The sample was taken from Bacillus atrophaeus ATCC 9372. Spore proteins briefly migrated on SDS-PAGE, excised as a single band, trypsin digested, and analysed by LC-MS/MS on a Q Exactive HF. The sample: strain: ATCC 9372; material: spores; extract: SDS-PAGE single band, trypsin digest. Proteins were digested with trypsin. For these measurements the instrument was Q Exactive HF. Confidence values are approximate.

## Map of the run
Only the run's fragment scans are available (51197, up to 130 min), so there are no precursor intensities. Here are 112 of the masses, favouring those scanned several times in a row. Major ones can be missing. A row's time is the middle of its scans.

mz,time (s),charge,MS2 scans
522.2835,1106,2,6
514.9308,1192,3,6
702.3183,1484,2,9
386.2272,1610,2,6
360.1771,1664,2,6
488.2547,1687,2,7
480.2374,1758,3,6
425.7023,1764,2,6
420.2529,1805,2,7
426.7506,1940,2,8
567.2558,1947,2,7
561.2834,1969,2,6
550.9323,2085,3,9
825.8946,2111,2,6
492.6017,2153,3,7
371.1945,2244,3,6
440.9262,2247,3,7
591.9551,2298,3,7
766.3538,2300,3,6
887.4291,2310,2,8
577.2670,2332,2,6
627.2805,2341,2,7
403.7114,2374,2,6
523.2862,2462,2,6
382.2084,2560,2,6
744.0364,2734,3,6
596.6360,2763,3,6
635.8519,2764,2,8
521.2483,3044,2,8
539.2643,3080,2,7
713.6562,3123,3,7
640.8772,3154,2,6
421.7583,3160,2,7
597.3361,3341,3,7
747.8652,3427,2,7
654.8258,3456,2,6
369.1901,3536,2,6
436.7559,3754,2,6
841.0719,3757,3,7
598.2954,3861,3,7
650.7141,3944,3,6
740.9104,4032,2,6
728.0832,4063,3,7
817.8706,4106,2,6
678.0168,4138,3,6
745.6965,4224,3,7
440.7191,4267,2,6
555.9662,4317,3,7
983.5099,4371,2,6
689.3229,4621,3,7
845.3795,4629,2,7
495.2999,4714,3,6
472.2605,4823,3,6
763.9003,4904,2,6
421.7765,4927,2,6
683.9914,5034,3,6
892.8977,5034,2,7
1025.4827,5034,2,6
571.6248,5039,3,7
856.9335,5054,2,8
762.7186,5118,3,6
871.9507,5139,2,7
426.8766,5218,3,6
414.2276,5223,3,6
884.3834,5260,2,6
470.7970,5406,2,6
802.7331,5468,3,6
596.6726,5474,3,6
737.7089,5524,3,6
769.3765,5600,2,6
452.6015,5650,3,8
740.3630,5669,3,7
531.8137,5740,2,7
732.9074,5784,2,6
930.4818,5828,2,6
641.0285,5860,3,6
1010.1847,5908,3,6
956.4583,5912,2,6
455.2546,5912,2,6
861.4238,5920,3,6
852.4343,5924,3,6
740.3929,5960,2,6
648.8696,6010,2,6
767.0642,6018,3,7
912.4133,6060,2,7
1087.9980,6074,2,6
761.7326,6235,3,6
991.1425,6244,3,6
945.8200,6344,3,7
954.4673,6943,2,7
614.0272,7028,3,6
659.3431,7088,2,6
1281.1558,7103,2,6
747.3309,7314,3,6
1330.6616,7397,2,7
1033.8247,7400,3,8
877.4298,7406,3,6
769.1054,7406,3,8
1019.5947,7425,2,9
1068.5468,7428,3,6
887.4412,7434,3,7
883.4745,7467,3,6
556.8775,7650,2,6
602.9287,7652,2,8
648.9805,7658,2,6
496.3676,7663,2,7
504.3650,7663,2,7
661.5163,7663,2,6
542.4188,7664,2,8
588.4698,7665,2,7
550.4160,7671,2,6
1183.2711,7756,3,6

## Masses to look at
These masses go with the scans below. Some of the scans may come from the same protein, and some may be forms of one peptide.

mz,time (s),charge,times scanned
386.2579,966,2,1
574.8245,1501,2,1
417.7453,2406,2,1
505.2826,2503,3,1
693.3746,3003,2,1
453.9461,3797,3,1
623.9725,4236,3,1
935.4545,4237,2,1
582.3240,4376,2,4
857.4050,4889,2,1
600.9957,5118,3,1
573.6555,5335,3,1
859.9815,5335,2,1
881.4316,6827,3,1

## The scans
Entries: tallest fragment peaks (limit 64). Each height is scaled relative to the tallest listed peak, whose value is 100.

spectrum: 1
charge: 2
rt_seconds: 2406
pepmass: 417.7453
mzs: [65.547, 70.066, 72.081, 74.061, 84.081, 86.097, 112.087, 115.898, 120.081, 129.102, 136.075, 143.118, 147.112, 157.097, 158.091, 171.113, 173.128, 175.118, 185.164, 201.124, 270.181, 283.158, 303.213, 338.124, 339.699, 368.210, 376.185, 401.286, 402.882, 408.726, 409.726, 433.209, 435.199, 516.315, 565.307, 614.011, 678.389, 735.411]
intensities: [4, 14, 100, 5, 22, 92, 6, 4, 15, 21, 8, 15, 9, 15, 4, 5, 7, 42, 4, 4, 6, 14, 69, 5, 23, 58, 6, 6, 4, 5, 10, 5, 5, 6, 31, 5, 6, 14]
Annotation: y1 175.118; y2 303.213; y4 565.307; y4^2 283.158; y5 678.389; y5^2 339.699; y6 735.411; y6^2 368.210; b2 157.097; b3 270.181; y1-17 158.091; a2 129.102; internal GL-28 143.118; internal GL 171.113; internal LFD 376.185; internal GLFD 433.209; immonium V 72.081; immonium K-17 84.081; immonium L/I 86.097; immonium R-17 112.087; immonium F 120.081
Candidates, best first:
- VGLFDKR | 99%
From: High affinity arginine ABC transporter (ATP-binding protein) (BATR1942_10290, A0ABM5LYL3)

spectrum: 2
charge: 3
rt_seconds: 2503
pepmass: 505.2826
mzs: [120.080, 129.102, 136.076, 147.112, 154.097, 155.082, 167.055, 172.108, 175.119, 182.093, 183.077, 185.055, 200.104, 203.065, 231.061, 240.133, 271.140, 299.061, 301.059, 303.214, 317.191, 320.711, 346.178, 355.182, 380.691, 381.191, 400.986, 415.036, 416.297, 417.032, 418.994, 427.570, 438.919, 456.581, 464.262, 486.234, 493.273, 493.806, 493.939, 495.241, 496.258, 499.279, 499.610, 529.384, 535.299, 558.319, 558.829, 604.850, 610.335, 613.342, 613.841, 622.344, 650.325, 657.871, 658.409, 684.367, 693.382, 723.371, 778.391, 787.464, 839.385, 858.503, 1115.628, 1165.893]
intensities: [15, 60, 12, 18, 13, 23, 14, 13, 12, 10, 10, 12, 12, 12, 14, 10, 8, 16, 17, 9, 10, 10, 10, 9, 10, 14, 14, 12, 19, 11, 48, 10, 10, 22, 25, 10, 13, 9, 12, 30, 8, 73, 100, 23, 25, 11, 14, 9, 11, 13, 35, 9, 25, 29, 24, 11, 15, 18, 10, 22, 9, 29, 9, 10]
Annotation: y1 147.112; y2 303.214; y3 416.297; y4 529.384; y6 787.464; y7 858.503; y8^2 493.806; y9 1115.628; y9^2 558.319; y10^2 622.344; y11^2 657.871; y11^3 438.919; y12^2 693.382; b2 200.104; b3 271.140; b12^2 684.367; y1-18 129.102; y5-18^2 320.711; y10-18^2 613.342; y10-17^2 613.841; b2-18 182.093; b2-17 183.077; b4-18 381.191; b7-18^2 355.182; b8-17 839.385; a2 172.108; p-18^3 499.279; p-17^3 499.610
Candidates, best first:
- QAAQEKAEELLRK | 99%
From: High affinity arginine ABC transporter (ATP-binding protein) (BATR1942_10290, A0ABM5LYL3)

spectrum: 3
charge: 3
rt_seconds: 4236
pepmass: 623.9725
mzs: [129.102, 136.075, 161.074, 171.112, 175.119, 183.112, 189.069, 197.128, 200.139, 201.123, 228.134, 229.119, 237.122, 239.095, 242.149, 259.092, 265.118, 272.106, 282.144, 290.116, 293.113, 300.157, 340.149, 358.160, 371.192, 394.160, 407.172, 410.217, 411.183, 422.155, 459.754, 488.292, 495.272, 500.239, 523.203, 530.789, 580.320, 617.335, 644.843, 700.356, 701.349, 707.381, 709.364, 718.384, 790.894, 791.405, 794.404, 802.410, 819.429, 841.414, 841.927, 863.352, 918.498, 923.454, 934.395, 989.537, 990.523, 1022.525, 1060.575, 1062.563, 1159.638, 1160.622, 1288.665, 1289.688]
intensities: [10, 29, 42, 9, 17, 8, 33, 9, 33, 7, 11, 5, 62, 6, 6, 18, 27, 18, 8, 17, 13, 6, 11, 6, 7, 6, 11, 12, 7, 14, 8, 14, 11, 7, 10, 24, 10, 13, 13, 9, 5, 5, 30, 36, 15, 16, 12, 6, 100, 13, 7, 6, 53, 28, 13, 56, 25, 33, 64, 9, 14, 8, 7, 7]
Annotation: y1 175.119; y4 488.292; y5 617.335; y6 718.384; y7 819.429; y7^2 410.217; y8 918.498; y8^2 459.754; y9 989.537; y9^2 495.272; y10 1060.575; y10^2 530.789; y11 1159.638; y11^2 580.320; y12^2 644.843; y13^2 709.364; y14^2 790.894; y15^2 841.414; b2 189.069; b3 290.116; y6-17 701.349; y7-17 802.410; y13-18^2 700.356; b3-18 272.106; b8-18 863.352; b9-18 934.395; a2 161.074; internal VA 171.112; internal VT-18 183.112; internal AK 200.139; internal VT 201.123; internal EV 229.119; internal TY-28 237.122; internal VAA 242.149; internal EE 259.092; internal TY 265.118; internal EVA-18 282.144; internal YE 293.113; internal EVA 300.157; internal EEV-18 340.149; internal EEV 358.160; internal EVAA 371.192; internal TYE 394.160; internal YEE 422.155; internal TYEE 523.203; immonium Y 136.075
Candidates, best first:
- GMTYEEVAAVTTENAKR | 99%
From: Metal-dependent DNase (BATR1942_18805, A0ABM5M3G0)

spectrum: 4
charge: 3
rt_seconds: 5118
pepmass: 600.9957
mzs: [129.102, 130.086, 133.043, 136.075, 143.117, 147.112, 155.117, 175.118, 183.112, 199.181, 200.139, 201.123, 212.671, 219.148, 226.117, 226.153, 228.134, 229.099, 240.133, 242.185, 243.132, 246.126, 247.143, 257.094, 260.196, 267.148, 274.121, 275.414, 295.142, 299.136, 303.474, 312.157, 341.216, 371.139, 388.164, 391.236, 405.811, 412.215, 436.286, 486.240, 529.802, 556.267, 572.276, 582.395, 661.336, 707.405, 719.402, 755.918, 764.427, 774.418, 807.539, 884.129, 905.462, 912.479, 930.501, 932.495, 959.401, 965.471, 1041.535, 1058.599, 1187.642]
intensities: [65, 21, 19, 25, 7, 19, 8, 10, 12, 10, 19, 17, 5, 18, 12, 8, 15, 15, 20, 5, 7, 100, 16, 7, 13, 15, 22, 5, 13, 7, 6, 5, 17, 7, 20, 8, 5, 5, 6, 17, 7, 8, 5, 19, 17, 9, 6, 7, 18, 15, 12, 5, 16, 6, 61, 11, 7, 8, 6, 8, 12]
Annotation: y1 147.112; y2 260.196; y3 391.236; y7 719.402; y9 930.501; y10 1058.599; y10^2 529.802; y11 1187.642; y13^2 707.405; y14^2 764.427; b2 274.121; b3 388.164; y1-18 129.102; y1-17 130.086; y2-18 242.185; y14-17^2 755.918; b3-17 371.139; a1 133.043; a2 246.126; internal LN-28 200.139; internal KP 226.153; internal LN 228.134; internal LE 243.132; internal LNL 341.216
Candidates, best first:
- C(+57.02)LNLLEKPNGGTIMIK | 99%
From: High affinity arginine ABC transporter (ATP-binding protein) (BATR1942_10290, A0ABM5LYL3)

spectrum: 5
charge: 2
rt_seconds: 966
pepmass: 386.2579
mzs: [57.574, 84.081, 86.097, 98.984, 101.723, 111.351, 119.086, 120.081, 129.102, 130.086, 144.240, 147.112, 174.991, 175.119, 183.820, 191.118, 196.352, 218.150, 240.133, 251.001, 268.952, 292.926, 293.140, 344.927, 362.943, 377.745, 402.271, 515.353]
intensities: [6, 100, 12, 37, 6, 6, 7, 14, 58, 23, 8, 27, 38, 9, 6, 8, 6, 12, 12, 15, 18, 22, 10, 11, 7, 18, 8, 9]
Annotation: y1 147.112; y2 218.150; y4 402.271; y5 515.353; y1-18 129.102; y1-17 130.086; b2-17 240.133; p-17^2 377.745; immonium K-17 84.081; immonium L/I 86.097
Candidates, best first:
- KQIALAK | 99%
From: Metal-dependent DNase (BATR1942_18805, A0ABM5M3G0)

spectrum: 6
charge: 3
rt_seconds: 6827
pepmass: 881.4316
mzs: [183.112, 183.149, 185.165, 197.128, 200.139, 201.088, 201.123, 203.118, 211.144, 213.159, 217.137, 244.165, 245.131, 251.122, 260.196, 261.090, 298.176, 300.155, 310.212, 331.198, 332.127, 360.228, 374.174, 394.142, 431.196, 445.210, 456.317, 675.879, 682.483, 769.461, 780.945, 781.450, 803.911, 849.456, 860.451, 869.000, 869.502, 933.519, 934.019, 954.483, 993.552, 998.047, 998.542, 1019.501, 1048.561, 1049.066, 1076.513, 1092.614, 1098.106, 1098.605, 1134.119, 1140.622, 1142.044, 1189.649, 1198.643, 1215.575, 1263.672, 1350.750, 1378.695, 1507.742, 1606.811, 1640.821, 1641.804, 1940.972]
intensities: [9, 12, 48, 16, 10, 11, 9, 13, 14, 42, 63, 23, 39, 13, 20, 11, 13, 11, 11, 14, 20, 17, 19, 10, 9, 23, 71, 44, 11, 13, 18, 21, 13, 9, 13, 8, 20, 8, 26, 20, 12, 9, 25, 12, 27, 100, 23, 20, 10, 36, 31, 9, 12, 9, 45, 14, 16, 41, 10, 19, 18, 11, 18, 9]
Annotation: y2 244.165; y3 331.198; y9 1092.614; y11 1263.672; y12 1378.695; y13 1507.742; y14 1606.811; y14^2 803.911; y15^2 860.451; y17^2 954.483; y19^2 1076.513; y20^2 1142.044; y21^2 1215.575; b2 213.159; b3 360.228; y7-18 849.456; a2 185.165; internal LSP 298.176; internal FMD 394.142; internal EGMI 431.196
Candidates, best first:
- VLFMDEGMIVEDGNPKEFFLSPK | 99%
From: High affinity arginine ABC transporter (ATP-binding protein) (BATR1942_10290, A0ABM5LYL3)
Likely also present: LMEAVTEEAEASLNRTPDLLPVLK (3+), giving b2 245.131; y2 260.196; b3 374.174; b4 445.210; y4 456.317; y6 682.483

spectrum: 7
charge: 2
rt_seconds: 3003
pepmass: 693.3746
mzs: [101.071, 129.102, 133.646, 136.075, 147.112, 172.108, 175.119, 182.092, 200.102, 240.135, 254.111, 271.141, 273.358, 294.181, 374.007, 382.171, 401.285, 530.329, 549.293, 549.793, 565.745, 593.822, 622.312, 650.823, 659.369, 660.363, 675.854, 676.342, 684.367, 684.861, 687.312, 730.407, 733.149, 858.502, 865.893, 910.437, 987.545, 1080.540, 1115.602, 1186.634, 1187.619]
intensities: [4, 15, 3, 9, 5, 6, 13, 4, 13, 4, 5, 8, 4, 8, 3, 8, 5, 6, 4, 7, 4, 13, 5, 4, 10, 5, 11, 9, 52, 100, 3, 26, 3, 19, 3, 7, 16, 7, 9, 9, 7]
Relative to scan 2, the neutral mass is about 128.09 Da lighter. Shared peaks include scan 2's b2 and b3. Moved by the same mass: that scan's y2 to 175.119 (y1 here), y4 to 401.285 (y3 here), y6 to 659.369 (y5 here), y7 to 730.407 (y6 here), y9 to 987.545 (y8 here).
Annotation: y1 175.119; y3 401.285; y4 530.329; y5 659.369; y6 730.407; y7 858.502; y8 987.545; y9 1115.602; y10 1186.634; y10^2 593.822; b2 200.102; b3 271.141; y9-17^2 549.793; b2-18 182.092; b3-17 254.111; b4-17 382.171; a1 101.071; a2 172.108; p-18^2 684.367; p-17^2 684.861
Candidates, best first:
- QAAQEKAEELLR | 99%
From: High affinity arginine ABC transporter (ATP-binding protein) (BATR1942_10290, A0ABM5LYL3)

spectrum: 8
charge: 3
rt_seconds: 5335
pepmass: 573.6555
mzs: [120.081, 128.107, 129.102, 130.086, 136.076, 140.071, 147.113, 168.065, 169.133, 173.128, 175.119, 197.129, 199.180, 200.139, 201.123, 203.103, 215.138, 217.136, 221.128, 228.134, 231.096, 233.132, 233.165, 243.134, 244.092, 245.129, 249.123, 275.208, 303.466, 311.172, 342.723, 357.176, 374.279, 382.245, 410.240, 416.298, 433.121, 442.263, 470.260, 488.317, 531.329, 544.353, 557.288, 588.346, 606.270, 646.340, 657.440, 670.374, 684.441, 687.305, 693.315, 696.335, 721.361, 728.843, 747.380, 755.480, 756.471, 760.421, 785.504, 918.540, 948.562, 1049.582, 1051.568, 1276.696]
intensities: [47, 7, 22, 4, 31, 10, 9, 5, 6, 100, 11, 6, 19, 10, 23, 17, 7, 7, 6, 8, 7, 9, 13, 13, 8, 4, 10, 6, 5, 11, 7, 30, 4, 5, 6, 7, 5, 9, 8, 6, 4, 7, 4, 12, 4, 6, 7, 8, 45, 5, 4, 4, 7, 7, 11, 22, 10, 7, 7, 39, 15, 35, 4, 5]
Annotation: y1 147.113; y2 275.208; y3 374.279; y4 488.317; y6 684.441; y6^2 342.723; y7 755.480; y8 918.540; y9 1049.582; y11 1276.696; b2 201.123; b5 557.288; b6 670.374; y1-18 129.102; y1-17 130.086; a2 173.128; internal PV-28 169.133; internal PV 197.129; internal NI-28 200.139; internal LE-28 215.138; internal NI 228.134; internal LE 243.134; internal EN 244.092; internal PVN 311.172; internal LEN 357.176; internal PVNV 410.240; internal LENI 470.260; immonium Y 136.076
Candidates, best first:
- TVLENIMYAPVNVKK | 99%
From: High affinity arginine ABC transporter (ATP-binding protein) (BATR1942_10290, A0ABM5LYL3)

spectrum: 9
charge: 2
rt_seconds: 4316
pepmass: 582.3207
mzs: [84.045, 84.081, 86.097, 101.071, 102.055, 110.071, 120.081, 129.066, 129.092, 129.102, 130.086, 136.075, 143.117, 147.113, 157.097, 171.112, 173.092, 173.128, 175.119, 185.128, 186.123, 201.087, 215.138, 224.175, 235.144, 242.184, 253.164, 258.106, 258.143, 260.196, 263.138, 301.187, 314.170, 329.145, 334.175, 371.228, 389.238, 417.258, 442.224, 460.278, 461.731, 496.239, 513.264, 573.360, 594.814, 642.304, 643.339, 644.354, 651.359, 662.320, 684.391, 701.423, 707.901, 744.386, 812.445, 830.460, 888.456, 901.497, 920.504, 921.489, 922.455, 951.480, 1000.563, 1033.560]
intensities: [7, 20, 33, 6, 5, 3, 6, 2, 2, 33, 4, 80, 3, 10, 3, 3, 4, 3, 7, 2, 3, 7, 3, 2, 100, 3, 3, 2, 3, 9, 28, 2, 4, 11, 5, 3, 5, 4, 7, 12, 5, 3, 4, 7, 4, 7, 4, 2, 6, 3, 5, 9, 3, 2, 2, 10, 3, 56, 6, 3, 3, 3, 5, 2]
Annotation: y1 147.113; y2 260.196; y3 389.238; y4 460.278; y5 573.360; y6 701.423; y7 830.460; y8 901.497; y9 1000.563; b2 263.138; b3 334.175; y1-18 129.102; y1-17 130.086; y2-18 242.184; y3-18 371.228; y6-17 684.391; y7-18 812.445; a2 235.144; internal VA-28 143.117; internal VA 171.112; internal AE-28 173.092; internal IA 185.128; internal AE 201.087; internal EQ 258.106; internal IAE 314.170; internal AEQ 329.145; immonium E-18 84.045; immonium K-17 84.081; immonium L/I 86.097; immonium Q 101.071; immonium E 102.055; immonium Y 136.075
Candidates, best first:
- YVAEQIAELK | 99%
From: Metal-dependent DNase (BATR1942_18805, A0ABM5M3G0)

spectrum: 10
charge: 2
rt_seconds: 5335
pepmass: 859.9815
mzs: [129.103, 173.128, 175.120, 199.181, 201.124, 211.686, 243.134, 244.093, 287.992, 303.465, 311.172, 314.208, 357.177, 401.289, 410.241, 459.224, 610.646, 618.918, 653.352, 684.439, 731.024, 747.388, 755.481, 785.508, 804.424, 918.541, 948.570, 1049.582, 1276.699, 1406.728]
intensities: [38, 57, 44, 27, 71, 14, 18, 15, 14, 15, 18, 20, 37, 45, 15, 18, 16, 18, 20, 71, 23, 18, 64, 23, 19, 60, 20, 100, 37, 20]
The same neutral mass as scan 8, at another charge and at about the same time. Shared peaks include that scan's b2, y6, y7, y8, y9 and y11.
Annotation: y6 684.439; y7 755.481; y8 918.541; y9 1049.582; y11 1276.699; b2 201.124; b3 314.208; y1-18 129.103; b6-17 653.352; a2 173.128; internal LE 243.134; internal EN 244.093; internal PVN 311.172; internal LEN 357.177; internal PVNV 410.241
Candidates, best first:
- TVLENIMYAPVNVKK | 99%
From: High affinity arginine ABC transporter (ATP-binding protein) (BATR1942_10290, A0ABM5LYL3)

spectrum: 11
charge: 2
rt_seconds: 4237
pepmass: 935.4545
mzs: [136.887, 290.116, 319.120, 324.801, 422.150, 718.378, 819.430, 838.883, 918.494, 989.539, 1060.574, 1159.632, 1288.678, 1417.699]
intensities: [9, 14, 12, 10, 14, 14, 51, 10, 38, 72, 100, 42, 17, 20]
The same neutral mass as scan 3, in a different charge state and at about the same time. Recurring here: that scan's b3, y6, y7, y8, y9, y10 and y11.
Annotation: y6 718.378; y7 819.430; y8 918.494; y9 989.539; y10 1060.574; y11 1159.632; y12 1288.678; b3 290.116
Candidates, best first:
- GMTYEEVAAVTTENAKR | 99%
From: Metal-dependent DNase (BATR1942_18805, A0ABM5M3G0)

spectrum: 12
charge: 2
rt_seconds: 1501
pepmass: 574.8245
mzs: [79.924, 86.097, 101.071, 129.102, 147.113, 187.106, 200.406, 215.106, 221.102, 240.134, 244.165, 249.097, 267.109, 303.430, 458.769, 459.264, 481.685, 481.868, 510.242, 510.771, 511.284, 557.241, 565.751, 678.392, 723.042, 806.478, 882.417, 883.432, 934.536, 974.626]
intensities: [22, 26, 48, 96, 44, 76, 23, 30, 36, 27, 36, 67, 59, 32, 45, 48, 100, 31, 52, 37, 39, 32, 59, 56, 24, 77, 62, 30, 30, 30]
Annotation: y1 147.113; y5 678.392; y6 806.478; y7 934.536; b2 215.106; y1-18 129.102; y7-18^2 458.769; y7-17^2 459.264; a2 187.106; immonium Q 101.071
Candidates, best first:
- DVQKEVFRK | 99%
From: Metal-dependent DNase (BATR1942_18805, A0ABM5M3G0)

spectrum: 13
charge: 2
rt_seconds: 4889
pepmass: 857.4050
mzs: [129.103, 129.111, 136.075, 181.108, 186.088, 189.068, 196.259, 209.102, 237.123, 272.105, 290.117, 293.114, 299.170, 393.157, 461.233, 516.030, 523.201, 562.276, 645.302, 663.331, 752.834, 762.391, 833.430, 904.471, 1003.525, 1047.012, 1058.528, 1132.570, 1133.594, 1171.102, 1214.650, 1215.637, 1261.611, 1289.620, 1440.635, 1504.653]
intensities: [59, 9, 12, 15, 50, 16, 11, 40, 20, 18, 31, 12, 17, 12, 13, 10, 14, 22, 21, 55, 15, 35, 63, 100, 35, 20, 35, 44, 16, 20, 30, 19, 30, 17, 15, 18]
Compared with scan 11, the neutral mass is about 156.10 Da lighter. Recurring here: scan 11's b3. Moved by the same mass: scan 11's y6 to 562.276 (y5 here), y7 to 663.331 (y6 here), y8 to 762.391 (y7 here), y9 to 833.430 (y8 here), y10 to 904.471 (y9 here).
Annotation: y4 461.233; y5 562.276; y6 663.331; y7 762.391; y8 833.430; y9 904.471; y10 1003.525; y11 1132.570; y12 1261.611; b2 189.068; b3 290.117; y1-18 129.103; y6-18 645.302; b3-18 272.105; internal NA 186.088; internal TYEE 523.201; immonium Y 136.075
Candidates, best first:
- GMTYEEVAAVTTENAK | 99%
From: Metal-dependent DNase (BATR1942_18805, A0ABM5M3G0)

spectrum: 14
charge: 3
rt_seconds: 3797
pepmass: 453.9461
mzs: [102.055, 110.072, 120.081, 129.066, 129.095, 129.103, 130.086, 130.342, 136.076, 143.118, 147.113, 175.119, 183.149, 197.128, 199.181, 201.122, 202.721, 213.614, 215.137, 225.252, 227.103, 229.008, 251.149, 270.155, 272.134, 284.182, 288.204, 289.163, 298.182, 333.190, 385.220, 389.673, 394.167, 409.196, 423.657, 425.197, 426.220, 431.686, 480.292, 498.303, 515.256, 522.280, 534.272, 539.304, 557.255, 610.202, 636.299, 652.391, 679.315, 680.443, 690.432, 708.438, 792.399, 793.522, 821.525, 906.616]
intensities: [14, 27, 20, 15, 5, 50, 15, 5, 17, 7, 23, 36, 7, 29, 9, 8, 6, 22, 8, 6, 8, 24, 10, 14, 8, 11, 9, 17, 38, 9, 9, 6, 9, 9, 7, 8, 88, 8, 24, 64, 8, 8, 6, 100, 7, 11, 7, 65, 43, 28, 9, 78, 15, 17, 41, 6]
Annotation: y1 175.119; y2 289.163; y3 426.220; y3^2 213.614; y4 539.304; y4^2 270.155; y5 652.391; b3 385.220; b4 498.303; b5^2 298.182; b6 708.438; b7 821.525; y2-17 272.134; y3-17 409.196; y4-17 522.280; b4-18 480.292; b6-18 690.432; a1 102.055; a2 201.122; a6 680.443; internal IH 251.149; immonium H 110.072
Candidates, best first:
- EVRLPIIIHNR | 99%
From: Metal-dependent DNase (BATR1942_18805, A0ABM5M3G0)

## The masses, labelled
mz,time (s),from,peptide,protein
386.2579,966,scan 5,KQIALAK,Metal-dependent DNase (A0ABM5M3G0)
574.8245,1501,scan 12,DVQKEVFRK,Metal-dependent DNase (A0ABM5M3G0)
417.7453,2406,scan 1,VGLFDKR,High affinity arginine ABC transporter (ATP-binding protein) (A0ABM5LYL3)
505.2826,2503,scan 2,QAAQEKAEELLRK,High affinity arginine ABC transporter (ATP-binding protein) (A0ABM5LYL3)
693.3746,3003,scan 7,QAAQEKAEELLR,High affinity arginine ABC transporter (ATP-binding protein) (A0ABM5LYL3)
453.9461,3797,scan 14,EVRLPIIIHNR,Metal-dependent DNase (A0ABM5M3G0)
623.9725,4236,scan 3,GMTYEEVAAVTTENAKR,Metal-dependent DNase (A0ABM5M3G0)
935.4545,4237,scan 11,GMTYEEVAAVTTENAKR,Metal-dependent DNase (A0ABM5M3G0)
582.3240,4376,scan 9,YVAEQIAELK,Metal-dependent DNase (A0ABM5M3G0)
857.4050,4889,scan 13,GMTYEEVAAVTTENAK,Metal-dependent DNase (A0ABM5M3G0)
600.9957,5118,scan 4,C(+57.02)LNLLEKPNGGTIMIK,High affinity arginine ABC transporter (ATP-binding protein) (A0ABM5LYL3)
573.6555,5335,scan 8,TVLENIMYAPVNVKK,High affinity arginine ABC transporter (ATP-binding protein) (A0ABM5LYL3)
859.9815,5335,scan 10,TVLENIMYAPVNVKK,High affinity arginine ABC transporter (ATP-binding protein) (A0ABM5LYL3)
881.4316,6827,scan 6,VLFMDEGMIVEDGNPKEFFLSPK,High affinity arginine ABC transporter (ATP-binding protein) (A0ABM5LYL3)

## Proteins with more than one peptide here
- Scans 1, 2, 4, 6, 7, 8 and 10: 6 peptides of High affinity arginine ABC transporter (ATP-binding protein) (BATR1942_10290, A0ABM5LYL3). These scans cover residues 46-61, 93-107, 111-130 and 206-228 of its 240 residues.
- Scans 3, 5, 9, 11, 12, 13 and 14: 6 peptides of Metal-dependent DNase (BATR1942_18805, A0ABM5M3G0). These scans cover residues 105-130 and 224-250 of its 255 residues.